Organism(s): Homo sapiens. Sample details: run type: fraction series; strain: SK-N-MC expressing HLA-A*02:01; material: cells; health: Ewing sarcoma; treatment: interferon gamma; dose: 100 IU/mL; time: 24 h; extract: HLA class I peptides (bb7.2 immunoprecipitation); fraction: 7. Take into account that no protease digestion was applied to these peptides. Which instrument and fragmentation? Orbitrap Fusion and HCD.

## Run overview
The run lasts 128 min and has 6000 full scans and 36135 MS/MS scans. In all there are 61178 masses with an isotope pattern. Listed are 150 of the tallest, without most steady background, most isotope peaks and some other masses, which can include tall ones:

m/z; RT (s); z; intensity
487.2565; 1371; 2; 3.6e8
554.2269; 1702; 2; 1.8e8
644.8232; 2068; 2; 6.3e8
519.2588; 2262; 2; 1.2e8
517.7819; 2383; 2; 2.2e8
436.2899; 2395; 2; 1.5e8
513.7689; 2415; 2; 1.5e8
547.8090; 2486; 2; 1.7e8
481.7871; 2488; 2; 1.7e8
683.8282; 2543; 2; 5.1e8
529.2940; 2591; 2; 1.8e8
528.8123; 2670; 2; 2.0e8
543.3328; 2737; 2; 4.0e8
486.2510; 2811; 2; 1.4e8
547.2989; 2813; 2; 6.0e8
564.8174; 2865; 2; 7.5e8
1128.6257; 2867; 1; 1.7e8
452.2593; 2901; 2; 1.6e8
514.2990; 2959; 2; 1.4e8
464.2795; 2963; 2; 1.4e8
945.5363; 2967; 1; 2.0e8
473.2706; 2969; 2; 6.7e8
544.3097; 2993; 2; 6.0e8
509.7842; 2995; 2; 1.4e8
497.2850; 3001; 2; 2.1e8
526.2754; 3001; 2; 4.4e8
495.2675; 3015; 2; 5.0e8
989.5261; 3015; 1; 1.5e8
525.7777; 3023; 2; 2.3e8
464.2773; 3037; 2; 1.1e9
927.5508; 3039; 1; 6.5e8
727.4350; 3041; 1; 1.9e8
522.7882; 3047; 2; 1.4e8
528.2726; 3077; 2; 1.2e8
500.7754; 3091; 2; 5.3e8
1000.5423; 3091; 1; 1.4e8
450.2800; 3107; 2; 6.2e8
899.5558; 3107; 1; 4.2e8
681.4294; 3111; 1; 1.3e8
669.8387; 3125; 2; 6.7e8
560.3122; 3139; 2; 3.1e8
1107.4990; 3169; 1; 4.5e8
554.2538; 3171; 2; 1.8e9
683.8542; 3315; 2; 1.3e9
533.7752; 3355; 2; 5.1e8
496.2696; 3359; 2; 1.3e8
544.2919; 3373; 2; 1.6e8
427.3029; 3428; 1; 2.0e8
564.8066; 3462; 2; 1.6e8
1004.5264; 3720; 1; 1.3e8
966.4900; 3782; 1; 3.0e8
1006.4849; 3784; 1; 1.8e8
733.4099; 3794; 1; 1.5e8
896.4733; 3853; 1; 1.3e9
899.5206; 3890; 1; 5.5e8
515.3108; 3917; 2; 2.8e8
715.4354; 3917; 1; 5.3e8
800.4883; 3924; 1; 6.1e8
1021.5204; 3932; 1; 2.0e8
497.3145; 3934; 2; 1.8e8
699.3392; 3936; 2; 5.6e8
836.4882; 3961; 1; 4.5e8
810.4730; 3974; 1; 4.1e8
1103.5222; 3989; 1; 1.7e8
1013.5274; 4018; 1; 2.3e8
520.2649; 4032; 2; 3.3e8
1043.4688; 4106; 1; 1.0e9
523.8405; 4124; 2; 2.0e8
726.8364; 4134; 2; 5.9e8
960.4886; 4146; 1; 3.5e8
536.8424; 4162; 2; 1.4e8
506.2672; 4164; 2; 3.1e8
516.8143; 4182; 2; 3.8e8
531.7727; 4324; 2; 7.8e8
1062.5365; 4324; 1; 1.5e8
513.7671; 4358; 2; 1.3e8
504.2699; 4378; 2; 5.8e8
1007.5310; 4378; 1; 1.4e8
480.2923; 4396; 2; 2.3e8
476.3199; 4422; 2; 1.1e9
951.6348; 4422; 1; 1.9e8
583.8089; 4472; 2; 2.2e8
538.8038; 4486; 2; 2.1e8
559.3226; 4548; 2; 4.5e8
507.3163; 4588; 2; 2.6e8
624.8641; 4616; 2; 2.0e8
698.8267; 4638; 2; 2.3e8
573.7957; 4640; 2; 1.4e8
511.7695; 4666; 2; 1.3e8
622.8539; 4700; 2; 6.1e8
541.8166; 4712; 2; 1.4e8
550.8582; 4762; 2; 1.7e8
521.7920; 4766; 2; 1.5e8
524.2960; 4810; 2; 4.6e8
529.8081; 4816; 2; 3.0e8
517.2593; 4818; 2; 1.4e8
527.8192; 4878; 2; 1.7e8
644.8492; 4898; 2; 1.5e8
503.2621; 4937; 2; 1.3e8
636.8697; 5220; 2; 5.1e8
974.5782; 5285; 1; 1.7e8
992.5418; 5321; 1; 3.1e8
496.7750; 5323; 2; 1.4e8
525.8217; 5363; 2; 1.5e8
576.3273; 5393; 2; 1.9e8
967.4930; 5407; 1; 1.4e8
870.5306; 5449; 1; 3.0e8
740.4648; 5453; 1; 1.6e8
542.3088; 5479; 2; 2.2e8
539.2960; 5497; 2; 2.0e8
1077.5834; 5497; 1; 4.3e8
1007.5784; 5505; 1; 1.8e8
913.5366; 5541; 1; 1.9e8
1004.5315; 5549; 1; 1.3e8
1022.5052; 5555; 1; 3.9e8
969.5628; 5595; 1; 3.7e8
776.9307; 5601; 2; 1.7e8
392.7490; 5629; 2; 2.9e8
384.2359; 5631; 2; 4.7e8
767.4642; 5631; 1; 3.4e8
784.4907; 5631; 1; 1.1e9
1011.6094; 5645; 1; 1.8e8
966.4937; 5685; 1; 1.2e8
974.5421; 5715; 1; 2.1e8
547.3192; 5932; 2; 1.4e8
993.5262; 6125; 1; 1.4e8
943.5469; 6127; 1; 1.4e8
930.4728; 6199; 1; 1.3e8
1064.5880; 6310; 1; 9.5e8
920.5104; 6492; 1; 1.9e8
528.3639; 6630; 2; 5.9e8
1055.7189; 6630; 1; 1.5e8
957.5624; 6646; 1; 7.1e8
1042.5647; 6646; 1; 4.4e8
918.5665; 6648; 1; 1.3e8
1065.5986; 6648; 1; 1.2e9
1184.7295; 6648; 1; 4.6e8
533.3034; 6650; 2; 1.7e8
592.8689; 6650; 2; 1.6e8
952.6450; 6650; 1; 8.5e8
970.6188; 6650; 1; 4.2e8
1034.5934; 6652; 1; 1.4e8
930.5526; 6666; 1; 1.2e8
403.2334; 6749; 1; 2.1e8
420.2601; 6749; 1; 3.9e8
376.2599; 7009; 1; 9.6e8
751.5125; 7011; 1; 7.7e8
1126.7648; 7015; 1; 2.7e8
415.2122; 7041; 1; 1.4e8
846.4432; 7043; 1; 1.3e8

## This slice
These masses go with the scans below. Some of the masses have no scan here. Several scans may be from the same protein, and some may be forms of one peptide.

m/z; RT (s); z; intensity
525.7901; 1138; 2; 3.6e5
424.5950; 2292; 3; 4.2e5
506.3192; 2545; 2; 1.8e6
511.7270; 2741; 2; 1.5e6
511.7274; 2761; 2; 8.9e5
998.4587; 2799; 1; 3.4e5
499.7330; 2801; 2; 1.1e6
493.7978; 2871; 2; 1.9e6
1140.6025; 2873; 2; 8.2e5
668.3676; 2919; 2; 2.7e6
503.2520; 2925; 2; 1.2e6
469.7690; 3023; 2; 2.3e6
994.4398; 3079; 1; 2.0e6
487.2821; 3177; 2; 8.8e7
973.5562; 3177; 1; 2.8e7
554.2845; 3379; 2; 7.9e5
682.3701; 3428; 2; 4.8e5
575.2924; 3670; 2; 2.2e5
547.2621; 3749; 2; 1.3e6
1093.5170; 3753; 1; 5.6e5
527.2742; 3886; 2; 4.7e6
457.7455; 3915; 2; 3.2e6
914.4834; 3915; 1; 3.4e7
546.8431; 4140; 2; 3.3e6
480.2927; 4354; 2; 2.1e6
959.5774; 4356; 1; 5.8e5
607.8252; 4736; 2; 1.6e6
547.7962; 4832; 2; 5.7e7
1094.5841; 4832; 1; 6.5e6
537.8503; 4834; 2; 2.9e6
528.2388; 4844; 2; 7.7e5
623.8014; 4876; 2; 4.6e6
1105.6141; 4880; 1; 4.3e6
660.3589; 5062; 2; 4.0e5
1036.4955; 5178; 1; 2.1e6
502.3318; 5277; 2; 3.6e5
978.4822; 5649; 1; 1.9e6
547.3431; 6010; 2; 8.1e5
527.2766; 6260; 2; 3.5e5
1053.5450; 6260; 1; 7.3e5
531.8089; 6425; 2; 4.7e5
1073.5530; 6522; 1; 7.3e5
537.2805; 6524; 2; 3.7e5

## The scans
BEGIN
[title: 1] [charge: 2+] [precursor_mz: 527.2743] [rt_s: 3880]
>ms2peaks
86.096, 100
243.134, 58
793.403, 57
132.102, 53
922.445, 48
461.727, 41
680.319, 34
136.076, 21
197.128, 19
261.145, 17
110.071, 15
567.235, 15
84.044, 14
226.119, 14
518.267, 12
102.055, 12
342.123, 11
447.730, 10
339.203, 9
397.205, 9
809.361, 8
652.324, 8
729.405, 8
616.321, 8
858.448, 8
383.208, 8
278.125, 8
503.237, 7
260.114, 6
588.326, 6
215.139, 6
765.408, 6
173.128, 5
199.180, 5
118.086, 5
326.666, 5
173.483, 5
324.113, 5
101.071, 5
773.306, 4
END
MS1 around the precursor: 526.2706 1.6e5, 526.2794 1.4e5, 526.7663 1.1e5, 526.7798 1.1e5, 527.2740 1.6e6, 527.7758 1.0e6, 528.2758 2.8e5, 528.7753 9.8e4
Annotated peaks: {"84.044": "immonium E-H2O", "86.096": "immonium L/I", "101.071": "immonium Q", "102.055": "immonium E", "110.071": "immonium H", "132.102": "y1", "226.119": "int PQ", "243.134": "y2-H2O", "261.145": "y2", "278.125": "b3-CH4SO", "324.113": "b3-H2O", "339.203": "int PQL", "342.123": "b3", "397.205": "b7^2", "461.727": "b8^2", "503.237": "b5-CH4SO", "518.267": "precursor-H2O^2", "567.235": "b5", "616.321": "b6-CH4SO", "652.324": "a6", "680.319": "b6", "729.405": "b7-CH4SO", "765.408": "a7", "793.403": "b7", "858.448": "b8-CH4SO", "922.445": "b8"}
Sequence: GM[+15.9949]HPQLLEL (0.99)
Source protein: Hepatocyte growth factor-regulated tyrosine kinase substrate (HGS, O14964)

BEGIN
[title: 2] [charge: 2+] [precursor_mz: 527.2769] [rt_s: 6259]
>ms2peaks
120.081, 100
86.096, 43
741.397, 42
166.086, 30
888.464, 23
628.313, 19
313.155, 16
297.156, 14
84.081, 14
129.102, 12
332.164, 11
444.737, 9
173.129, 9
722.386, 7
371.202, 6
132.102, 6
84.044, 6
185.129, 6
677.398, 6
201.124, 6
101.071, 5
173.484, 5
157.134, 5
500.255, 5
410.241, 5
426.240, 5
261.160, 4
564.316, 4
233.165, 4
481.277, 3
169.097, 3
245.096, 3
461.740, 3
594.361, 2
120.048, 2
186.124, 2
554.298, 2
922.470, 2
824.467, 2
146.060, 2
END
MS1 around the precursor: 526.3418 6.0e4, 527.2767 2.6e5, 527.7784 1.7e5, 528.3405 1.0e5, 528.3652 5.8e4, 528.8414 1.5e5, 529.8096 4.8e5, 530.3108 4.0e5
Annotated peaks: {"84.044": "immonium Q-NH3", "86.096": "immonium L/I", "101.071": "immonium Q", "120.081": "immonium F", "157.134": "a2", "166.086": "y1", "169.097": "int PA", "185.129": "b2", "233.165": "int LF-CO", "245.096": "int M[+15.9949]P", "261.160": "int LF", "297.156": "int PAQ", "313.155": "y2", "332.164": "b3", "410.241": "int PAQL", "426.240": "y3", "500.255": "b5", "554.298": "y4", "564.316": "b6-CH4SO", "628.313": "b6", "677.398": "b7-CH4SO", "722.386": "y6", "741.397": "b7", "824.467": "b8-CH4SO", "888.464": "b8"}
Sequence: ALM[+15.9949]PAQLFF (0.99)
Source protein: Phosphatidylinositol 3-kinase catalytic subunit type 3 (PIK3C3, Q8NEB9)

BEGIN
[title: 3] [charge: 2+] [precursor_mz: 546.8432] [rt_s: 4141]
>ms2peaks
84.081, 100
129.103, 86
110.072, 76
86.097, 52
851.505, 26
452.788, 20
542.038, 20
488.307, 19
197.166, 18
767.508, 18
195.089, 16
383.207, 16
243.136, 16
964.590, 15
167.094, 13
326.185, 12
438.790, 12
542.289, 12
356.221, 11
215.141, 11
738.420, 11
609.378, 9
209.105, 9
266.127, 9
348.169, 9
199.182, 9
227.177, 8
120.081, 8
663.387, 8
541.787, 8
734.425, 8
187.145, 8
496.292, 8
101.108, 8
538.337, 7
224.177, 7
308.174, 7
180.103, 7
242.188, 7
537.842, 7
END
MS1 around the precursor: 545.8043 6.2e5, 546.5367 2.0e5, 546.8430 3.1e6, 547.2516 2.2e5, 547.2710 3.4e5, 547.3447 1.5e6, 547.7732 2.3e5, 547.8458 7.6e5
Annotated peaks: {"84.081": "immonium K-NH3", "86.097": "immonium L/I", "101.108": "a1", "110.072": "immonium H", "167.094": "int GH-CO", "195.089": "int GH", "199.182": "int LL-CO", "209.105": "int HA", "215.141": "int LE-CO", "224.177": "b2-H2O", "227.177": "int LL", "242.188": "b2", "243.136": "int LE", "266.127": "int GHA", "308.174": "y3-H2O", "326.185": "y3", "356.221": "int LLE", "383.207": "y4", "452.788": "b8^2", "488.307": "b9^2", "496.292": "y5", "537.842": "precursor-H2O^2", "538.337": "precursor-NH3^2", "609.378": "y6", "738.420": "y7", "767.508": "b7", "851.505": "y8", "964.590": "y9"}
Sequence: KLLELIGHAV (0.99)
Source protein: Interferon-induced protein with tetratricopeptide repeats 2 (IFIT2, P09913)

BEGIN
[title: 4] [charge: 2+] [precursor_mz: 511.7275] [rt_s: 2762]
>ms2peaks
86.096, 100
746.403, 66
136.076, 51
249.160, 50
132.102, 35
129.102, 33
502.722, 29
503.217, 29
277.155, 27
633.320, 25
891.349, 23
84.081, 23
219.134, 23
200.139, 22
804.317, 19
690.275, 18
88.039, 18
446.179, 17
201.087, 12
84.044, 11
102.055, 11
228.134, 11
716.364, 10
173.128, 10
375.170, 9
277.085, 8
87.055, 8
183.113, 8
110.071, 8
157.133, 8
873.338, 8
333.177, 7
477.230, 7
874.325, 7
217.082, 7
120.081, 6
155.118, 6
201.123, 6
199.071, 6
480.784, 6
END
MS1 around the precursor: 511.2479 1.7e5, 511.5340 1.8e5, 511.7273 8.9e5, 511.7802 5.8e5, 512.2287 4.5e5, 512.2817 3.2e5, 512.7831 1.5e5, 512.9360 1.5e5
Annotated peaks: {"84.044": "immonium E-H2O", "86.096": "immonium L/I", "87.055": "a1", "102.055": "immonium E", "132.102": "y1", "200.139": "a2", "201.123": "y2-H2O", "219.134": "y2", "228.134": "b2", "277.085": "int M[+15.9949]E", "333.177": "y3", "375.170": "b3", "502.722": "precursor-H2O^2", "503.217": "precursor-NH3^2", "690.275": "b6", "804.317": "b7", "873.338": "b8-H2O", "874.325": "b8-NH3", "891.349": "b8"}
Sequence: NLM[+15.9949]EGENSL (0.99)
Source protein: Interferon-induced protein with tetratricopeptide repeats 2 (IFIT2, P09913)

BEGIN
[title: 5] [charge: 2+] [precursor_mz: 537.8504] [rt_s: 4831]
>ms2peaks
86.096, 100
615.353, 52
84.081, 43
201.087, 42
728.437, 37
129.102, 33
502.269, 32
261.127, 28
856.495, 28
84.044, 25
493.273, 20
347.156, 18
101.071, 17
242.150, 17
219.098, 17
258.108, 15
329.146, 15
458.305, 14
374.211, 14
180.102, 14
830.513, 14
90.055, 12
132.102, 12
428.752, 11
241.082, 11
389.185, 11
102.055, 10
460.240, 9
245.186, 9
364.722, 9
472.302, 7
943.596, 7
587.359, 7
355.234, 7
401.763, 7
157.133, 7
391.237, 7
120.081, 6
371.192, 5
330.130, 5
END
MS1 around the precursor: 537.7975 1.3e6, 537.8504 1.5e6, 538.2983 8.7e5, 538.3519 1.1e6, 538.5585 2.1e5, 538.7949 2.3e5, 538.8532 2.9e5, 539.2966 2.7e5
Annotated peaks: {"84.044": "immonium E-H2O", "84.081": "immonium K-NH3", "86.096": "immonium L/I", "102.055": "a1", "120.081": "immonium F", "132.102": "y1", "245.186": "y2", "472.302": "b8^2", "830.513": "b7", "943.596": "b8"}
Sequence: ELKKFLAIL (0.35); or anything else (0.65)
Source protein: E3 ubiquitin-protein ligase RNF212B (RNF212B, A8MTL3), if the peptide is right

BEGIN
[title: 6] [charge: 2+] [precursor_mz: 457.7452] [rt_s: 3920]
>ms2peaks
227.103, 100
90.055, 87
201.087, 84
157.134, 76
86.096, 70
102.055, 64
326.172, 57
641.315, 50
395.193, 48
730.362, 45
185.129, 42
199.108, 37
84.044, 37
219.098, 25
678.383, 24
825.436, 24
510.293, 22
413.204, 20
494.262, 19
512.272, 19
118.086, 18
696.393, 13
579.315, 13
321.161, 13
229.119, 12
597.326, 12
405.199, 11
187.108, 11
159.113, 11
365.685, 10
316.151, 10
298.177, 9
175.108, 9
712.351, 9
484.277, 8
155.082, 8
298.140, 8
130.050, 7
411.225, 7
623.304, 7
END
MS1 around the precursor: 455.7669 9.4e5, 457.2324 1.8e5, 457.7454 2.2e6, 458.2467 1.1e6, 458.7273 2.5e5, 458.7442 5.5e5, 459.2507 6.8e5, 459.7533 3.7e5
Annotated peaks: {"84.044": "immonium E-H2O", "86.096": "immonium L/I", "90.055": "y1", "102.055": "immonium E", "157.134": "a2", "159.113": "int VS-CO", "185.129": "b2", "187.108": "int VS", "199.108": "int PE-CO", "201.087": "y2-H2O", "219.098": "y2", "227.103": "int PE", "229.119": "int EV", "298.140": "int EVS-H2O", "316.151": "int EVS", "326.172": "int PEV", "405.199": "y4", "411.225": "b4", "413.204": "int PEVS", "510.293": "b5", "512.272": "int PEVSV", "579.315": "b6-H2O", "597.326": "b6", "641.315": "int PEVSVE", "678.383": "b7-H2O", "696.393": "b7", "712.351": "y7-H2O", "730.362": "y7", "825.436": "b8"}
Sequence: ALPEVSVEA (0.99)
Source protein: MAP7 domain-containing protein 3 (MAP7D3, Q8IWC1)

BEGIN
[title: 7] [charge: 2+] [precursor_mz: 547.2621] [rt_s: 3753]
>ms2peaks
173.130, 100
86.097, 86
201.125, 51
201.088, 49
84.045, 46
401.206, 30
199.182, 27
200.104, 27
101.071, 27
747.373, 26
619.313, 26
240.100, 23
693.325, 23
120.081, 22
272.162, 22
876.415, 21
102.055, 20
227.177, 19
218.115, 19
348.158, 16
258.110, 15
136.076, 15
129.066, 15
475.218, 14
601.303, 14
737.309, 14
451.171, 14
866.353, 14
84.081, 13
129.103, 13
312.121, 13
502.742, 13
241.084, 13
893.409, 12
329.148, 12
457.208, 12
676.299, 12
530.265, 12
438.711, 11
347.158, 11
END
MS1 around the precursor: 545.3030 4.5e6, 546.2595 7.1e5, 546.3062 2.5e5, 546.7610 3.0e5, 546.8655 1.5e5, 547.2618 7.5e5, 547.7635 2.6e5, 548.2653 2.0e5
Annotated peaks: {"84.045": "immonium E-H2O", "86.097": "immonium L/I", "101.071": "immonium Q", "102.055": "immonium E", "120.081": "immonium F", "173.130": "a2", "200.104": "y2-H2O", "201.088": "y2-NH3", "201.125": "b2", "218.115": "y2", "240.100": "int QE-H2O", "258.110": "int QE", "272.162": "b3", "329.148": "y3-H2O", "347.158": "y3", "348.158": "int AEF", "401.206": "b4", "457.208": "y4-H2O", "475.218": "y4", "530.265": "b5-H2O", "601.303": "b6-H2O", "619.313": "b6", "676.299": "y6-NH3", "693.325": "y6", "747.373": "b7", "876.415": "b8", "893.409": "y8"}
Sequence: SLAEFAQEQA (0.99)
Source protein: Cysteine/serine-rich nuclear protein 1 (CSRNP1, Q96S65)

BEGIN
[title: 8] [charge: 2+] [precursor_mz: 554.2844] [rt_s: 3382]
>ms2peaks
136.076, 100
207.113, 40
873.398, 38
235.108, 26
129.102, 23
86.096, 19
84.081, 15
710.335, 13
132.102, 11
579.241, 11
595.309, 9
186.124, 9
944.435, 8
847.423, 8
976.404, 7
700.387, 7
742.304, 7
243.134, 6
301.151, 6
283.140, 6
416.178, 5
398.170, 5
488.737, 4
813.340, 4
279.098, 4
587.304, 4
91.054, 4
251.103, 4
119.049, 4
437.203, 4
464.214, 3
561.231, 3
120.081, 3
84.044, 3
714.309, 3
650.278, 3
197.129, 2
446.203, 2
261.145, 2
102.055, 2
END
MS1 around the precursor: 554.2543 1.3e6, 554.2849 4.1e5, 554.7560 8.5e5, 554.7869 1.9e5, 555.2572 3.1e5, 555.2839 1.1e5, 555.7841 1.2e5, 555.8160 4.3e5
Annotated peaks: {"84.044": "immonium E-H2O", "84.081": "immonium K-NH3", "86.096": "immonium L/I", "102.055": "immonium E", "132.102": "y1", "243.134": "y2-H2O", "261.145": "y2", "488.737": "b8^2", "587.304": "b5", "700.387": "b6", "847.423": "b7"}
Sequence: KLSEEIM[+15.9949]EI (0.60); or KTIEDIM[+15.9949]EL (0.15); or KESLELM[+15.9949]EL (0.10)
Apparently also in the isolation window: YAYDGKDYI (2+, m/z 554.25): b2 235.108, b3 398.170, y5 595.309, y6 710.335, b7 813.340, y7 873.398, y8 944.435, b8 976.404

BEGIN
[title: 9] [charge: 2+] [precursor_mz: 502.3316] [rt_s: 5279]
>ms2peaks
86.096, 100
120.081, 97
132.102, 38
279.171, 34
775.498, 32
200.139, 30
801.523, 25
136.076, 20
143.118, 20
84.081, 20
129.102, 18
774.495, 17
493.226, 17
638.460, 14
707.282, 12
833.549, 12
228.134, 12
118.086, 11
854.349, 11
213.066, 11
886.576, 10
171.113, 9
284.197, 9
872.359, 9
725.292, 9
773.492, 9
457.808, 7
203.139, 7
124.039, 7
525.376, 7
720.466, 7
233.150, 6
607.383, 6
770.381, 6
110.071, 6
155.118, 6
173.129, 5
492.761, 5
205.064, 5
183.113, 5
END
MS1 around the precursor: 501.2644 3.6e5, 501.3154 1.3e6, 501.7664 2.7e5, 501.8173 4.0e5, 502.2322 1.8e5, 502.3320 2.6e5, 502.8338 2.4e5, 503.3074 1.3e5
Annotated peaks: {"84.081": "immonium K-NH3", "86.096": "immonium L/I", "118.086": "y1", "120.081": "immonium F", "143.118": "a2", "171.113": "b2", "284.197": "b3", "525.376": "b5", "607.383": "y5", "720.466": "y6", "773.492": "b7", "833.549": "y7", "886.576": "b8"}
Sequence: GILIKTFIV (0.98)
Source protein: WD repeat-containing protein 75 (WDR75, Q8IWA0)

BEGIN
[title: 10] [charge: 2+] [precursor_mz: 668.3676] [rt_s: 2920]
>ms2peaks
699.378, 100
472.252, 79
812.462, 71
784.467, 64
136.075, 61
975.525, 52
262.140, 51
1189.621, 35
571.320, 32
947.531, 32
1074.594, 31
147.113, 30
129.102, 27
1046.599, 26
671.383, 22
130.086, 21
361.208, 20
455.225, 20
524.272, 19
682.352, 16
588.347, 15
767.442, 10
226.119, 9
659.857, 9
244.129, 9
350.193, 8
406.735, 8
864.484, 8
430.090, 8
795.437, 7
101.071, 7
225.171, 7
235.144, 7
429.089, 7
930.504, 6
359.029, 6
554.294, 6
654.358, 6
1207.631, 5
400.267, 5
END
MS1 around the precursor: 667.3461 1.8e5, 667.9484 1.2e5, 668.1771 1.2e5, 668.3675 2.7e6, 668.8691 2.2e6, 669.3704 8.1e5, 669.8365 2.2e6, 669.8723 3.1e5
Annotated peaks: {"101.071": "immonium Q", "129.102": "y1-H2O", "130.086": "y1-NH3", "136.075": "immonium Y", "147.113": "y1", "244.129": "y2-H2O", "262.140": "y2", "350.193": "b6^2", "361.208": "y3", "406.735": "b7^2", "455.225": "b4-NH3", "472.252": "b4", "524.272": "y4", "554.294": "b5-NH3", "571.320": "b5", "659.857": "precursor-NH3^2", "671.383": "a6", "682.352": "b6-NH3", "699.378": "b6", "784.467": "a7", "795.437": "b7-NH3", "812.462": "b7", "864.484": "y7", "947.531": "a8", "975.525": "b8", "1046.599": "a9", "1074.594": "b9", "1189.621": "b10"}
Sequence: RLSDVQIYVDK (0.99)
Source protein: Interferon-induced protein with tetratricopeptide repeats 2 (IFIT2, P09913)

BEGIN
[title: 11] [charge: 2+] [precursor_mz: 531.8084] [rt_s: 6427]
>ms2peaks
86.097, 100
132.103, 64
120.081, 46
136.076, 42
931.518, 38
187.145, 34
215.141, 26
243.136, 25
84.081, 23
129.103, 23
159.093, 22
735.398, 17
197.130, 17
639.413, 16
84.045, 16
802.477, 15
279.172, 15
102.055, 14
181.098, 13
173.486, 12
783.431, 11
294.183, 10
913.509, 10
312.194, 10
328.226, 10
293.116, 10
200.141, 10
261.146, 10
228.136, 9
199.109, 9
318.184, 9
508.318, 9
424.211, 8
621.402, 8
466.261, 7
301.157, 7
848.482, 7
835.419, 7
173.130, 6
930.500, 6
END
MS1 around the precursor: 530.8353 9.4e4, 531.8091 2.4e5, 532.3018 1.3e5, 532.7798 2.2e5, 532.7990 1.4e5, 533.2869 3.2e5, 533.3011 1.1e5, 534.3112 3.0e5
Annotated peaks: {"84.045": "immonium E-H2O", "86.097": "immonium L/I", "102.055": "immonium E", "132.103": "y1", "136.076": "immonium Y", "181.098": "int PT-H2O", "187.145": "a2", "197.130": "b2-H2O", "199.109": "int PT", "215.141": "b2", "243.136": "y2-H2O", "261.146": "y2", "293.116": "int YE", "294.183": "int LPT-H2O", "312.194": "int LPT", "328.226": "b3", "424.211": "y3", "508.318": "b5-H2O", "621.402": "b6-H2O", "639.413": "b6", "735.398": "y6", "802.477": "b7", "848.482": "y7", "913.509": "b8-H2O", "931.518": "b8"}
Sequence: TLLPTLYEI (0.99)
Source protein: E3 ubiquitin-protein ligase RNF180 (RNF180, Q86T96)

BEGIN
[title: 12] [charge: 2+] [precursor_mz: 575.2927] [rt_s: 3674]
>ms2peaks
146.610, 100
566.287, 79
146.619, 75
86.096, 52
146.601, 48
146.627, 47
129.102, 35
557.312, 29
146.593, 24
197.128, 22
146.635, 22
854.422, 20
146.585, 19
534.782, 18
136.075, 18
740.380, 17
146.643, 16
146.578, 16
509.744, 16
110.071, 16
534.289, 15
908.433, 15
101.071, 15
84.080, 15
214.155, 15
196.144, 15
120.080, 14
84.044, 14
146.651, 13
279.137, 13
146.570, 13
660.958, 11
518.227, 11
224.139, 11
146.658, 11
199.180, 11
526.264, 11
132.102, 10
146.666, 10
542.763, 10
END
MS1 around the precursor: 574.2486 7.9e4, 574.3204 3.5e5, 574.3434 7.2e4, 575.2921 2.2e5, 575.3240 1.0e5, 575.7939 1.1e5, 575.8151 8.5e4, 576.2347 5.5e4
Annotated peaks: {"84.044": "immonium Q-NH3", "86.096": "immonium L/I", "101.071": "a1", "132.102": "y1", "214.155": "a2", "224.139": "b2-H2O", "279.137": "y2", "509.744": "b8^2", "566.287": "precursor-H2O^2", "740.380": "b6-NH3", "854.422": "b7-NH3", "908.433": "y7"}
Sequence: QLMRLDNM[+15.9949]L (0.65); or anything else (0.35)
Source protein: Pre-B-cell leukemia transcription factor 1 (PBX1, P40424) (or a close relative), if the peptide is right

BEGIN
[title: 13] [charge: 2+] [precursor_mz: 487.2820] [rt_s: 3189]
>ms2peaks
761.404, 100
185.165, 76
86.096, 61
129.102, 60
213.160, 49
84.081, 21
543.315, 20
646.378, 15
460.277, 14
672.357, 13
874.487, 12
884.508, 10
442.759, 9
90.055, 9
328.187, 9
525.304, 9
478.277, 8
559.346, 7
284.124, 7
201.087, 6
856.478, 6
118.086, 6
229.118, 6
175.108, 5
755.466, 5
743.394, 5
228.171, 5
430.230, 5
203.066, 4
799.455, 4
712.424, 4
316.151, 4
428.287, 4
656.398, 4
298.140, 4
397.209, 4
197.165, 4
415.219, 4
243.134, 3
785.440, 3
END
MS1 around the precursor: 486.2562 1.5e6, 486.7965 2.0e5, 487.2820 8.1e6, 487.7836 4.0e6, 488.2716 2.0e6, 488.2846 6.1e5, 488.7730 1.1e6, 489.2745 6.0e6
Annotated peaks: {"84.081": "immonium K-NH3", "86.096": "immonium L/I", "90.055": "y1", "185.165": "a2", "201.087": "y2-H2O", "203.066": "int DS", "213.160": "b2", "228.171": "int VK", "229.118": "int LD", "243.134": "int LE", "298.140": "int LDS-H2O", "316.151": "int LDS", "328.187": "b3", "397.209": "b4-H2O", "415.219": "b4", "428.287": "int SVKL", "430.230": "int DSVK", "442.759": "b8^2", "460.277": "y4", "478.277": "precursor-H2O^2", "559.346": "y5", "646.378": "y6", "743.394": "y7-H2O", "755.466": "b7", "761.404": "y7", "856.478": "y8-H2O", "874.487": "y8", "884.508": "b8"}
Sequence: VLDSVKLEA (0.99)
Source protein: Tubulin-specific chaperone A (TBCA, O75347)

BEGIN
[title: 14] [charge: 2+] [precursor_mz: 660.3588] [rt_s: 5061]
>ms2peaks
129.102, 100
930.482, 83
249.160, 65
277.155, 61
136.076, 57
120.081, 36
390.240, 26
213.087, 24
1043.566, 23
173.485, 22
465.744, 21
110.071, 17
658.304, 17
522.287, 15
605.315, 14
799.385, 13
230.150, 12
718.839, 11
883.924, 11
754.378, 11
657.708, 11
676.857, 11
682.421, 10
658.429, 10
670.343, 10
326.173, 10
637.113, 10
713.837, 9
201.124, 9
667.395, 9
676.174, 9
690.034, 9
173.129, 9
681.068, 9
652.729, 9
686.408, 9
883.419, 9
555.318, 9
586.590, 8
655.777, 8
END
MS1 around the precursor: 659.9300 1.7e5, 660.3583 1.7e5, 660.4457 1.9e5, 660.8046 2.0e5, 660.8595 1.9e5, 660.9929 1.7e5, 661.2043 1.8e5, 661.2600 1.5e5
Annotated peaks: {"136.076": "immonium Y", "213.087": "int PD", "230.150": "int TK", "249.160": "a2", "277.155": "b2", "326.173": "int LPD", "390.240": "b3", "465.744": "y8^2", "522.287": "y9^2", "555.318": "int PDITK", "605.315": "y5", "670.343": "int PDITKD", "930.482": "y8", "1043.566": "y9"}
Sequence: YILPDITKDEL (0.80); or anything else (0.20)
Source protein: Large ribosomal subunit protein uL15m (MRPL15, Q9P015), if the peptide is right

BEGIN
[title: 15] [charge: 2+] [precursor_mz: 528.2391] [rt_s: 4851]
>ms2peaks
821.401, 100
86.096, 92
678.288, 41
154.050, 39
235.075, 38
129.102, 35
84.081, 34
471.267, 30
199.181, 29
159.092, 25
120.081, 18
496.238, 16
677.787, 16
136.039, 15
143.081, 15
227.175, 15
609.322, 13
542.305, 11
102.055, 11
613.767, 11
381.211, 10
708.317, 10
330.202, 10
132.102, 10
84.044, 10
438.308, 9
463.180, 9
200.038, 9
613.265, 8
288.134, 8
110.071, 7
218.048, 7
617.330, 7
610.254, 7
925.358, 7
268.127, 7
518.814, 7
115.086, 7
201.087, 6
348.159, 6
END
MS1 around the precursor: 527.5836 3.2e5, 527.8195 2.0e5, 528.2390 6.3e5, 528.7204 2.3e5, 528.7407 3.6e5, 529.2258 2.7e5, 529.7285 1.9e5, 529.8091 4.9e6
Annotated peaks: {"84.044": "immonium E-H2O", "86.096": "immonium L/I", "102.055": "immonium E", "120.081": "immonium F", "201.087": "y2-H2O", "235.075": "b2", "348.159": "b3", "496.238": "precursor-CH4SO^2", "610.254": "b5", "708.317": "y6", "821.401": "y7"}
Sequence: SM[+15.9949]LFDLNEA (0.55); or anything else (0.45)
Source protein: Signal-induced proliferation-associated 1-like protein 3 (SIPA1L3, O60292), if the peptide is right

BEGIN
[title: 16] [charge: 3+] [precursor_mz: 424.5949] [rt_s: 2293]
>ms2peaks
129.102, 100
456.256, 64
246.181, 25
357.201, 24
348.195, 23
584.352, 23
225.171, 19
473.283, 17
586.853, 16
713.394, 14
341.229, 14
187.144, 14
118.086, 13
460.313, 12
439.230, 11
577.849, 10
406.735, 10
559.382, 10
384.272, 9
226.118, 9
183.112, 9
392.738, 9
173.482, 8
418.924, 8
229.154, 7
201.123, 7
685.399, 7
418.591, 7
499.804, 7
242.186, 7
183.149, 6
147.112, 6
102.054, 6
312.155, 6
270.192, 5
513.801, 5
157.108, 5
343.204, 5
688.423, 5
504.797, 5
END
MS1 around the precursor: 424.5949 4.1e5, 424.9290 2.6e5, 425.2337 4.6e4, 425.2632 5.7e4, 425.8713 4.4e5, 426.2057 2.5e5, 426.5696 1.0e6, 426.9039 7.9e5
Annotated peaks: {"102.054": "immonium E", "118.086": "y1", "183.112": "int VT-H2O", "201.123": "int VT", "229.154": "y2-NH3", "242.186": "int IK", "246.181": "y2", "270.192": "b2", "341.229": "b3", "348.195": "b6-H2O^2", "357.201": "b6^2", "406.735": "b7^2", "418.591": "precursor-H2O^3", "418.924": "precursor-H2O^3 isotope", "439.230": "b4-NH3", "456.256": "b4", "460.313": "y4", "504.797": "b9-H2O^2", "513.801": "b9^2", "559.382": "y5", "577.849": "b10^2", "584.352": "b5", "685.399": "a6", "688.423": "y6", "713.394": "b6"}
Sequence: RIADKEVTIKV (0.99)
Source protein: von Willebrand factor A domain-containing protein 8 (VWA8, A3KMH1)

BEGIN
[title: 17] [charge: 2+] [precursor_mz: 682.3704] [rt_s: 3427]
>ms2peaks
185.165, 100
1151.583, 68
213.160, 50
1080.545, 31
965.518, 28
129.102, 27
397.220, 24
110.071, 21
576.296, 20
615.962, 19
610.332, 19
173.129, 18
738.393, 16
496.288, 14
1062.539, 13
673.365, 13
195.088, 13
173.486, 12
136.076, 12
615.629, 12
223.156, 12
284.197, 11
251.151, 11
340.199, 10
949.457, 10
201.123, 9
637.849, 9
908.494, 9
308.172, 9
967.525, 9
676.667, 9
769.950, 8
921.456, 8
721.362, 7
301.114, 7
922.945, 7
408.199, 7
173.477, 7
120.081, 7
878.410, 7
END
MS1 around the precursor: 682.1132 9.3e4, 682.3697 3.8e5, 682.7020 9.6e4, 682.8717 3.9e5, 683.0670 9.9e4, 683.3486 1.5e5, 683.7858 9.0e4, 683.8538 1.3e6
Annotated peaks: {"110.071": "immonium H", "185.165": "a2", "195.088": "int GH", "213.160": "b2", "223.156": "int HI-CO", "251.151": "int HI", "284.197": "b3", "301.114": "int ADGG", "308.172": "int GHI", "340.199": "y3", "397.220": "y4", "408.199": "int NVGH", "496.288": "y5", "576.296": "y12^2", "610.332": "y6", "637.849": "b13^2", "673.365": "precursor-H2O^2", "721.362": "y7-NH3", "738.393": "y7", "908.494": "y9", "965.518": "y10", "967.525": "b10", "1062.539": "y11-H2O", "1080.545": "y11", "1151.583": "y12"}
Sequence: VIADGGIQNVGHIA (0.99)
Source protein: Inosine-5'-monophosphate dehydrogenase 2 (IMPDH2, P12268)

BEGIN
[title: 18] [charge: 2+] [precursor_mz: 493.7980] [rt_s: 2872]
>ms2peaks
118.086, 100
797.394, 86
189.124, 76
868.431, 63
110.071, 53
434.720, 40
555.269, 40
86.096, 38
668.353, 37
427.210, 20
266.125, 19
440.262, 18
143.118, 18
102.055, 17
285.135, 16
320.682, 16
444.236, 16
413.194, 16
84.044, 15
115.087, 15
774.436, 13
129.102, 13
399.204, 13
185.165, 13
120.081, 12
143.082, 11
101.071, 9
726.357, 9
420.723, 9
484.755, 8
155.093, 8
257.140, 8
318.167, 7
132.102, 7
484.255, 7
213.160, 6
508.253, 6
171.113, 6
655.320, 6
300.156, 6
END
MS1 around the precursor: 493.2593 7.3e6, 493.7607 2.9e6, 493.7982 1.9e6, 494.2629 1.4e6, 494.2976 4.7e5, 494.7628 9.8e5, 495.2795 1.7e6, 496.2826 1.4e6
Annotated peaks: no ion series assigned
Sequence: not identified

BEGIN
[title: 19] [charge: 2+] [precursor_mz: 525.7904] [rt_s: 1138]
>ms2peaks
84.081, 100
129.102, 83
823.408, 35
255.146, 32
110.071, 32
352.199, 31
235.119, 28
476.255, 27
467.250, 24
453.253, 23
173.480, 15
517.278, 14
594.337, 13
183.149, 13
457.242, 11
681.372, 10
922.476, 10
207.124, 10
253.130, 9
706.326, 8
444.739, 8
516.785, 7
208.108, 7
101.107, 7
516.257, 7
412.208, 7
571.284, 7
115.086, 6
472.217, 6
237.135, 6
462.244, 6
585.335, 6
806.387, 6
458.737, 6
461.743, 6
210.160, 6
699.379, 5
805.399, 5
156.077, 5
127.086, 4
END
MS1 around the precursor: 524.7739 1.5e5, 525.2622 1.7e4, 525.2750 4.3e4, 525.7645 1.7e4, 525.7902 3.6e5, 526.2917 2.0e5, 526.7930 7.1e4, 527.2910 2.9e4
Annotated peaks: {"84.081": "immonium K-NH3", "101.107": "a1", "110.071": "immonium H", "207.124": "int PH-CO", "210.160": "b2-H2O", "235.119": "int PH", "237.135": "y2-H2O", "255.146": "y2", "352.199": "y3", "412.208": "y7^2", "457.242": "b4", "458.737": "b8-NH3^2", "461.743": "y8^2", "462.244": "y8^2 isotope", "467.250": "b8^2", "472.217": "int NDKN", "516.785": "precursor-H2O^2", "517.278": "precursor-NH3^2", "585.335": "b5", "594.337": "y5", "681.372": "b6-H2O", "699.379": "b6", "805.399": "y7-H2O", "806.387": "y7-NH3", "823.408": "y7", "922.476": "y8"}
Sequence: KVNDKNPHV (0.99)
Source protein: Hepatocyte growth factor-regulated tyrosine kinase substrate (HGS, O14964)

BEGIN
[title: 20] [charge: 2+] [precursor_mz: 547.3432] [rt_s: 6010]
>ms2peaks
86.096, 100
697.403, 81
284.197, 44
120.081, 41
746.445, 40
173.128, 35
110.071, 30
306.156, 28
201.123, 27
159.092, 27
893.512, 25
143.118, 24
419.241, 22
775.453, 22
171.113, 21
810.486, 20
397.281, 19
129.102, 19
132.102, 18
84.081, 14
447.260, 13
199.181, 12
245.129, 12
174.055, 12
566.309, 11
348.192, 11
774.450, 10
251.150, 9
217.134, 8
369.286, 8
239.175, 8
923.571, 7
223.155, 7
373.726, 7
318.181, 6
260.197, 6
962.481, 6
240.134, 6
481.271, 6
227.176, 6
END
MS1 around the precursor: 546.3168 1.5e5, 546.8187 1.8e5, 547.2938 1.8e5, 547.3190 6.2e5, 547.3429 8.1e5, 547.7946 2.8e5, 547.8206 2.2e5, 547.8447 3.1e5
Annotated peaks: {"86.096": "immonium L/I", "110.071": "immonium H", "120.081": "immonium F", "132.102": "y1", "143.118": "a2", "171.113": "b2", "199.181": "int LL-CO", "223.155": "int HI-CO", "227.176": "int LL", "251.150": "int HI", "284.197": "b3", "306.156": "int PAH", "369.286": "a4", "397.281": "b4", "419.241": "int IPAH", "566.309": "int PAHIF", "697.403": "y6", "810.486": "y7", "923.571": "y8"}
Sequence: GLLIPAHIFI (0.75); or LGLLIPAHIF (0.15)
Source protein: Sodium-dependent multivitamin transporter (SLC5A6, Q9Y289), if the peptide is right

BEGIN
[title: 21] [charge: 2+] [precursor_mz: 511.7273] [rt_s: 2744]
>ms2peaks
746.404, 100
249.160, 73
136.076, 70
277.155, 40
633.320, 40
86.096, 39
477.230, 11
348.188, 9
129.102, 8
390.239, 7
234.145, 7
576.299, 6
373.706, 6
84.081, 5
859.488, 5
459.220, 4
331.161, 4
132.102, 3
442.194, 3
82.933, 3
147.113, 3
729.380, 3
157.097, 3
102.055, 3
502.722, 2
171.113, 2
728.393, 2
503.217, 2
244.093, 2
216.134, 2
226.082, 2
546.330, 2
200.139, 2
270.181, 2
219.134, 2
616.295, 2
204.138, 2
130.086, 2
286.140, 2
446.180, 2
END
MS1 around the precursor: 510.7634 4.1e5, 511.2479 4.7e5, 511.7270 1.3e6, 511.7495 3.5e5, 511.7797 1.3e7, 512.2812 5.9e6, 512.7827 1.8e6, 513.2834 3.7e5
Annotated peaks: {"86.096": "immonium L/I", "102.055": "immonium E", "132.102": "y1", "200.139": "a2", "219.134": "y2", "502.722": "precursor-H2O^2", "503.217": "precursor-NH3^2"}
Sequence: NLM[+15.9949]EGENSL (0.50); or anything else (0.50)
Source protein: Interferon-induced protein with tetratricopeptide repeats 2 (IFIT2, P09913), if the peptide is right

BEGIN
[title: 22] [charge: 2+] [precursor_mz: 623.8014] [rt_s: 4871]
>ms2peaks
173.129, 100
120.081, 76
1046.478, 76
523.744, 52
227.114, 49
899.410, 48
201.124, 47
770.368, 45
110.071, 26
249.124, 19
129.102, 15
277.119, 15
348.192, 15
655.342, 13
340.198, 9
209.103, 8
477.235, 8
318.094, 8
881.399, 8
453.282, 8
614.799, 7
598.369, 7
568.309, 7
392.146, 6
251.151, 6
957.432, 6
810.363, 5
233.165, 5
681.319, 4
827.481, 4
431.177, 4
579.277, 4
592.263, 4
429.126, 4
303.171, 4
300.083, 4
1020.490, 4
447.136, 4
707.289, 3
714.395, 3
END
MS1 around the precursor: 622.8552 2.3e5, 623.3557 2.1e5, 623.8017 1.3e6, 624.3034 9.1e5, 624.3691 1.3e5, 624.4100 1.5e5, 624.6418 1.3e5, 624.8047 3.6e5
Annotated peaks: {"110.071": "immonium H", "120.081": "immonium F", "173.129": "a2", "201.124": "b2", "209.103": "y2-H2O", "227.114": "y2", "249.124": "int FE-CO", "251.151": "int LH", "277.119": "int FE", "300.083": "int DSD-H2O", "318.094": "int DSD", "340.198": "y3", "348.192": "b3", "392.146": "int FED", "431.177": "int DSDL", "447.136": "int EDSD", "453.282": "y4", "477.235": "b4", "523.744": "y9^2", "568.309": "y5", "579.277": "b10^2", "592.263": "b5", "614.799": "precursor-H2O^2", "655.342": "y6", "770.368": "y7", "881.399": "y8-H2O", "899.410": "y8", "1020.490": "b9", "1046.478": "y9"}
Sequence: SLFEDSDLLHA (0.99)
Source protein: Zinc finger protein 892 (ZNF892, A0A087WUV0)

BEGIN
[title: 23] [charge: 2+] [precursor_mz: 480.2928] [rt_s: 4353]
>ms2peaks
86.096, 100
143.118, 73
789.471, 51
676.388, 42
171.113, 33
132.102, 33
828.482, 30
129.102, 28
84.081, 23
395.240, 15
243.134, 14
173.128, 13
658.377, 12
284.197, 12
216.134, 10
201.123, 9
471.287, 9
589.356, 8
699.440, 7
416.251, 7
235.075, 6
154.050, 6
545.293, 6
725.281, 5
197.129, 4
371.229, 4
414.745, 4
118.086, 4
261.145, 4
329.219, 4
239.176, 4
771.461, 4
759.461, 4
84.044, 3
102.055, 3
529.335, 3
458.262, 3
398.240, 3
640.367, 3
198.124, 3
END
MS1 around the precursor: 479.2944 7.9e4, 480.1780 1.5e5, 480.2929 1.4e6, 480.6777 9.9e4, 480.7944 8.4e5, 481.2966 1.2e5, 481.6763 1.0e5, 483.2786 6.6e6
Annotated peaks: {"84.044": "immonium E-H2O", "84.081": "immonium K-NH3", "86.096": "immonium L/I", "102.055": "immonium E", "132.102": "y1", "143.118": "a2", "171.113": "b2", "173.128": "int LS-CO", "198.124": "int SK-H2O", "201.123": "int LS", "216.134": "int SK", "243.134": "y2-H2O", "261.145": "y2", "284.197": "b3", "329.219": "int LSK", "371.229": "b4", "395.240": "y7^2", "414.745": "b8^2", "416.251": "int LSKS", "458.262": "int KSLE", "471.287": "precursor-H2O^2", "589.356": "y5", "658.377": "y6-H2O", "676.388": "y6", "699.440": "b7", "771.461": "y7-H2O", "789.471": "y7", "828.482": "b8"}
Sequence: GLLSKSLEL (0.99)
Source protein: Guanine nucleotide exchange factor DBS (MCF2L, O15068)

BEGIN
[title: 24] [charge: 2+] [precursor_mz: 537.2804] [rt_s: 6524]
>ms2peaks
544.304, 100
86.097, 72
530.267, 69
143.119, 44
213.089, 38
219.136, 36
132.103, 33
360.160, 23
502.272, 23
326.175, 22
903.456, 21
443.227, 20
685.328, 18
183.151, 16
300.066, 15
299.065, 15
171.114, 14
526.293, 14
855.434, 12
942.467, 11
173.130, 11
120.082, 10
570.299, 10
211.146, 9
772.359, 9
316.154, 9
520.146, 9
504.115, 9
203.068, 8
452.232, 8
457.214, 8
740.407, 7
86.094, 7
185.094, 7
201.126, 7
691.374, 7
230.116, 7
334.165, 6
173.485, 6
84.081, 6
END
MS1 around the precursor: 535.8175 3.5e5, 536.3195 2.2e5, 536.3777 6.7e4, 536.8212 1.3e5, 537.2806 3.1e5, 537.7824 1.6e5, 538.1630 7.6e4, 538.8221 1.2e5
Annotated peaks: {"86.097": "immonium L/I", "120.082": "immonium F", "132.103": "y1", "143.119": "a2", "171.114": "b2", "183.151": "int LP-CO", "185.094": "int PD-CO", "201.126": "y2-H2O", "203.068": "int DS", "211.146": "int LP", "213.089": "int PD", "219.136": "y2", "316.154": "y3-H2O", "326.175": "int LPD", "334.165": "y3", "360.160": "int PDF", "457.214": "int PDFP", "502.272": "a5", "526.293": "y5-H2O", "530.267": "b5", "544.304": "y5", "570.299": "int PDFPL", "685.328": "int PDFPLD", "691.374": "y6", "740.407": "b7", "855.434": "b8", "903.456": "y8", "942.467": "b9"}
Sequence: GLPDFPLDSL (0.99)
Source protein: von Willebrand factor A domain-containing protein 8 (VWA8, A3KMH1)

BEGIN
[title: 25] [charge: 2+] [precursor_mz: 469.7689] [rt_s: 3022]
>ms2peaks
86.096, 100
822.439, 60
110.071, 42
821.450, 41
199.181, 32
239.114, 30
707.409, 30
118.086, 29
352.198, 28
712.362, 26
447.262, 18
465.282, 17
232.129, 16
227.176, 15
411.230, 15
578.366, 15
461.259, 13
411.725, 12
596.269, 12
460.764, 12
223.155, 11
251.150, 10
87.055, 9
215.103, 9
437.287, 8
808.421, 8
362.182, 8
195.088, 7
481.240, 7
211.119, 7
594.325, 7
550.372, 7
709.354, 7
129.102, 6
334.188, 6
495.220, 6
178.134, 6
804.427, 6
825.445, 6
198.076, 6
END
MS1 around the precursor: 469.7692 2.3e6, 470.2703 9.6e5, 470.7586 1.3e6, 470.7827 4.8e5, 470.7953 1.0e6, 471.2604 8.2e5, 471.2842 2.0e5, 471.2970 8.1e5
Annotated peaks: {"86.096": "immonium L/I", "87.055": "immonium N", "110.071": "immonium H", "118.086": "y1", "199.181": "a2", "211.119": "int TH-CO", "215.103": "y2-NH3", "223.155": "int HI-CO", "227.176": "b2", "232.129": "y2", "239.114": "int TH", "251.150": "int HI", "334.188": "int LTH-H2O", "352.198": "int LTH", "411.230": "b7^2", "437.287": "a4", "460.764": "precursor-H2O^2", "461.259": "precursor-NH3^2", "465.282": "b4", "481.240": "int THIE", "550.372": "a5", "578.366": "b5", "707.409": "b6", "712.362": "y6", "804.427": "b7-NH3", "808.421": "y7-NH3", "821.450": "b7", "825.445": "y7"}
Sequence: LLTHIENV (0.95)
Source protein: PHD finger protein 20-like protein 1 (PHF20L1, A8MW92)

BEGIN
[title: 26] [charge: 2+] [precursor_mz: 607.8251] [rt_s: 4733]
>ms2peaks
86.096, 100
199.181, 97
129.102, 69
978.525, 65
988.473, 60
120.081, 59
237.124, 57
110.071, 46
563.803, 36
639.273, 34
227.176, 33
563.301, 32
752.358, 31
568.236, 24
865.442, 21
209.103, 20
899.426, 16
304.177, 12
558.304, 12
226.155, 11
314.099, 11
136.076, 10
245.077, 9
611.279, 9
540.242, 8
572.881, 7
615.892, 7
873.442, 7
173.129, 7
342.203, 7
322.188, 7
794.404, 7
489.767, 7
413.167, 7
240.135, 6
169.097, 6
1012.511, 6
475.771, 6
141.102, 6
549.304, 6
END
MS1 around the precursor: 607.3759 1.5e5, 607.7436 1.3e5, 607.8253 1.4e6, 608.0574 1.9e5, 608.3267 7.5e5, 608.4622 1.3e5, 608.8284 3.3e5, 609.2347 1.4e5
Annotated peaks: {"86.096": "immonium L/I", "110.071": "immonium H", "120.081": "immonium F", "199.181": "a2", "209.103": "int HA", "227.176": "b2", "237.124": "y2", "245.077": "int DE", "322.188": "int HAL", "342.203": "b3", "489.767": "b9^2", "558.304": "y5", "563.301": "b10^2", "563.803": "b10^2 isotope", "794.404": "b7", "865.442": "b8", "873.442": "y8", "978.525": "b9", "988.473": "y9"}
Sequence: LIDESVHALFA (0.99)
Source protein: Phosphatidylinositol 3-kinase catalytic subunit type 3 (PIK3C3, Q8NEB9)

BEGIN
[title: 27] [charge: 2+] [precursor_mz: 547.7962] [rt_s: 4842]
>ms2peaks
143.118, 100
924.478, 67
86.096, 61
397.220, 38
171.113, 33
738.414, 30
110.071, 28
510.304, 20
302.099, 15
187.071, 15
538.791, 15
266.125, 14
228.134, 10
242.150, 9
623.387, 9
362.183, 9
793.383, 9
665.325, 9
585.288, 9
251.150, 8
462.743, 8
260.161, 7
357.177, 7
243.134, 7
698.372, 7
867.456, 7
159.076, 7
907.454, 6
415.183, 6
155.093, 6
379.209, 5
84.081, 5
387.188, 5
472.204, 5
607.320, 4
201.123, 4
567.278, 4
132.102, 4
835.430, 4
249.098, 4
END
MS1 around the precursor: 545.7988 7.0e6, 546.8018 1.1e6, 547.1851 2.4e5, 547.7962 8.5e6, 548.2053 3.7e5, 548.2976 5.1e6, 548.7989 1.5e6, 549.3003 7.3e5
Annotated peaks: {"86.096": "immonium L/I", "110.071": "immonium H", "132.102": "y1", "143.118": "a2", "159.076": "int GE-CO", "171.113": "b2", "187.071": "int GE", "228.134": "b3", "242.150": "y2-H2O", "243.134": "y2-NH3", "251.150": "int IH", "260.161": "y2", "266.125": "int HQ", "302.099": "int GED", "357.177": "b4", "379.209": "y3-H2O", "397.220": "y3", "415.183": "int LGED", "462.743": "y8^2", "472.204": "b5", "510.304": "y4", "538.791": "precursor-H2O^2", "567.278": "b6-H2O", "585.288": "b6", "623.387": "y5", "698.372": "b7", "738.414": "y6", "835.430": "b8", "867.456": "y7", "907.454": "y8-NH3", "924.478": "y8"}
Sequence: GLGEDIIHQL (0.99)
Source protein: WD repeat-containing protein 75 (WDR75, Q8IWA0)

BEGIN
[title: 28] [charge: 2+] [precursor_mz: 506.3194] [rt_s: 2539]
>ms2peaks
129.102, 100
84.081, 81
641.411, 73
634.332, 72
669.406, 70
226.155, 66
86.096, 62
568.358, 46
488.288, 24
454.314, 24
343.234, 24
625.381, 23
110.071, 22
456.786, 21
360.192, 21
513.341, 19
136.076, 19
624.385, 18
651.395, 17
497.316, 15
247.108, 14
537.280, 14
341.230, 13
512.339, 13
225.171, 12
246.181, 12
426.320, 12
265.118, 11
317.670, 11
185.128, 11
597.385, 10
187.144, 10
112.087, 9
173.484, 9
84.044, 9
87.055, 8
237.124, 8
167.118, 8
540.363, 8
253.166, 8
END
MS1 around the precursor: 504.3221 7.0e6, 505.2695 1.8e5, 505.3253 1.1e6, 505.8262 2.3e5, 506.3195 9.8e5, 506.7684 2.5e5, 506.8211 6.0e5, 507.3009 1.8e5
Annotated peaks: {"84.081": "immonium K-NH3", "86.096": "immonium L/I", "87.055": "immonium N", "112.087": "immonium R-NH3", "246.181": "y2", "253.166": "b2-NH3", "341.230": "b3", "343.234": "y3", "426.320": "a4", "454.314": "b4", "497.316": "precursor-H2O^2", "540.363": "a5", "568.358": "b5", "641.411": "a6", "651.395": "b6-H2O", "669.406": "b6"}
Sequence: RLALNTPKV (0.99)
Source protein: Signal-induced proliferation-associated 1-like protein 3 (SIPA1L3, O60292)

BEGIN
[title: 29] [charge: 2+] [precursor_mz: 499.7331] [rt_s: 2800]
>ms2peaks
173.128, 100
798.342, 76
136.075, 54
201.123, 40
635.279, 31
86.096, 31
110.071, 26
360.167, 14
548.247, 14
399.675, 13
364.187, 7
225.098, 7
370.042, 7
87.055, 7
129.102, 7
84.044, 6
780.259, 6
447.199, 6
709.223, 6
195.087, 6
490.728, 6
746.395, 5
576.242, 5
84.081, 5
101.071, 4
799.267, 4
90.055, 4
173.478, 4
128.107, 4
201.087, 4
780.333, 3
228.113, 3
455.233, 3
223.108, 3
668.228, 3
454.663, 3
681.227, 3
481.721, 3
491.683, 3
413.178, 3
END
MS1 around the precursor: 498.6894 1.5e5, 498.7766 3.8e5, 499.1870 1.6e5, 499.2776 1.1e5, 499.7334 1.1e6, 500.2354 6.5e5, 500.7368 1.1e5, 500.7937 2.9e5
Annotated peaks: {"86.096": "immonium L/I", "110.071": "immonium H", "136.075": "immonium Y", "173.128": "a2", "195.087": "int HG", "201.123": "b2", "223.108": "y2", "225.098": "int SH", "360.167": "y3", "364.187": "b3", "399.675": "y7^2", "413.178": "int STSH", "447.199": "y4", "490.728": "precursor-H2O^2", "548.247": "y5", "635.279": "y6", "780.333": "y7-H2O", "798.342": "y7"}
Sequence: SLYSTSHGF (0.99)
Source protein: Ethylmalonyl-CoA decarboxylase (ECHDC1, Q9NTX5)

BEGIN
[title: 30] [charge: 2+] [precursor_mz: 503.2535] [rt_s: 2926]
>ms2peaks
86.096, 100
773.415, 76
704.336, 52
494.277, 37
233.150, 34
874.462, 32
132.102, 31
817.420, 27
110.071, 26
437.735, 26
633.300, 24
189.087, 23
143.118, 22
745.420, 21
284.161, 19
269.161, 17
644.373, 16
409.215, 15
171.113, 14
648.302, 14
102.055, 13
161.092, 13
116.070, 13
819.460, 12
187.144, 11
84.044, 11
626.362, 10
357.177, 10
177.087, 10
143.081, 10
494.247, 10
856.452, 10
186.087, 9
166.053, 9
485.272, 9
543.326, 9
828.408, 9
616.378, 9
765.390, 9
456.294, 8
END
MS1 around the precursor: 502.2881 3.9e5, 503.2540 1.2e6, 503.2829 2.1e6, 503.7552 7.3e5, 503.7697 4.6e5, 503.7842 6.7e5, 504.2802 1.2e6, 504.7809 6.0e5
Annotated peaks: {"86.096": "immonium L/I", "110.071": "immonium H", "132.102": "y1", "161.092": "a2", "189.087": "b2", "269.161": "y2", "284.161": "b3-H2O", "409.215": "y7^2", "494.247": "precursor-H2O^2", "633.300": "y5", "704.336": "y6", "817.420": "y7"}
Sequence: STIASNYHL (0.95)
Source protein: Replication factor C subunit 3 (RFC3, P40938)
Apparently also in the isolation window: RLSVSTETL (2+, m/z 503.28): y2 233.150, b4 456.294, b5 543.326, b6 644.373, b7 773.415, b8 874.462

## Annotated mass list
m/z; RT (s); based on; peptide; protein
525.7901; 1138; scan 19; KVNDKNPHV; HGS
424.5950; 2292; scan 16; RIADKEVTIKV; VWA8
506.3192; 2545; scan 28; RLALNTPKV; SIPA1L3
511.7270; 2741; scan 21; NLM[+15.9949]EGENSL (uncertain); IFIT2, if the peptide is right
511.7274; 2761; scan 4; NLM[+15.9949]EGENSL; IFIT2
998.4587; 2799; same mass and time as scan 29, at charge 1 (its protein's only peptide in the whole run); SLYSTSHGF; ECHDC1 (rests on one peptide)
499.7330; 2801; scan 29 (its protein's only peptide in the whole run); SLYSTSHGF; ECHDC1 (rests on one peptide)
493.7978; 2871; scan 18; no label; -
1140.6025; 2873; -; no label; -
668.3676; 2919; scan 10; RLSDVQIYVDK; IFIT2
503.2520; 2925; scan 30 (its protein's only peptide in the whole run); STIASNYHL; RFC3 (rests on one peptide)
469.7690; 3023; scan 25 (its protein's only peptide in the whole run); LLTHIENV; PHF20L1 (rests on one peptide)
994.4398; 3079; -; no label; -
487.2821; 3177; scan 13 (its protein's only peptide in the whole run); VLDSVKLEA; TBCA (rests on one peptide)
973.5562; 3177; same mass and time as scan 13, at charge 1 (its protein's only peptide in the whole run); VLDSVKLEA; TBCA (rests on one peptide)
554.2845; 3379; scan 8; KLSEEIM[+15.9949]EI (uncertain); -
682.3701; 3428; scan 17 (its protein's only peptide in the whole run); VIADGGIQNVGHIA; IMPDH2 (rests on one peptide)
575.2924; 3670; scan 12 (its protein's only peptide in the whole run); QLMRLDNM[+15.9949]L (uncertain); PBX1 (or a close relative), if the peptide is right (rests on one peptide)
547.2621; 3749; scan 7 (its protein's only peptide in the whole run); SLAEFAQEQA; CSRNP1 (rests on one peptide)
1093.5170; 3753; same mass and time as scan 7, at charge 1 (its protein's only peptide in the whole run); SLAEFAQEQA; CSRNP1 (rests on one peptide)
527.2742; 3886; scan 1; GM[+15.9949]HPQLLEL; HGS
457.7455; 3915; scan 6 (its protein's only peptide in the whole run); ALPEVSVEA; MAP7D3 (rests on one peptide)
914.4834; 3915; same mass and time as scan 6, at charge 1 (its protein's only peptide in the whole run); ALPEVSVEA; MAP7D3 (rests on one peptide)
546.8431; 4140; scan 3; KLLELIGHAV; IFIT2
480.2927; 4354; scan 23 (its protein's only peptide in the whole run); GLLSKSLEL; MCF2L (rests on one peptide)
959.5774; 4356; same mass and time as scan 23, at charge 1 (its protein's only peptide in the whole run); GLLSKSLEL; MCF2L (rests on one peptide)
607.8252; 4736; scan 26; LIDESVHALFA; PIK3C3
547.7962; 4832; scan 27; GLGEDIIHQL; WDR75
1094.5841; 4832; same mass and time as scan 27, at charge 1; GLGEDIIHQL; WDR75
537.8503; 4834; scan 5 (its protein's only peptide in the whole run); ELKKFLAIL (only a guess); RNF212B, if the peptide is right (rests on one peptide)
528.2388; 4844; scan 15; SM[+15.9949]LFDLNEA (uncertain); SIPA1L3, if the peptide is right
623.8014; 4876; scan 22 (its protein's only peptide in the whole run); SLFEDSDLLHA; ZNF892 (rests on one peptide)
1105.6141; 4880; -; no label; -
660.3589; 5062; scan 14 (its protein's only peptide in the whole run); YILPDITKDEL (uncertain); MRPL15, if the peptide is right (rests on one peptide)
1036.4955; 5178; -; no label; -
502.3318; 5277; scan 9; GILIKTFIV; WDR75
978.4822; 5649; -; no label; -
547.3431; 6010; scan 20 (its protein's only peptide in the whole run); GLLIPAHIFI (uncertain); SLC5A6, if the peptide is right (rests on one peptide)
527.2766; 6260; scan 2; ALM[+15.9949]PAQLFF; PIK3C3
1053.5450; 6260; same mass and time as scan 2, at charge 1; ALM[+15.9949]PAQLFF; PIK3C3
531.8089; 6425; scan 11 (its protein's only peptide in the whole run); TLLPTLYEI; RNF180 (rests on one peptide)
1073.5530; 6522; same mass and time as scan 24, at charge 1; GLPDFPLDSL; VWA8
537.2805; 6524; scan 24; GLPDFPLDSL; VWA8

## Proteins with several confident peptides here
- Scans 1 and 19: 2 peptides of Hepatocyte growth factor-regulated tyrosine kinase substrate (HGS, O14964). These scans cover residues 52-60 and 448-456 of its 777 residues.
- Scans 2 and 26: 2 peptides of Phosphatidylinositol 3-kinase catalytic subunit type 3 (PIK3C3, Q8NEB9). These scans cover residues 615-623 and 862-872 of its 887 residues.
- Scans 3, 4 and 10: 3 peptides of Interferon-induced protein with tetratricopeptide repeats 2 (IFIT2, P09913). These scans cover residues 23-31, 109-119 and 311-320 of its 472 residues. Scan 21 may belong here too.
- Scans 9 and 27: 2 peptides of WD repeat-containing protein 75 (WDR75, Q8IWA0). These scans cover residues 90-98 and 799-808 of its 830 residues.
- Scans 16 and 24: 2 peptides of von Willebrand factor A domain-containing protein 8 (VWA8, A3KMH1). These scans cover residues 309-318 and 395-405 of its 1905 residues.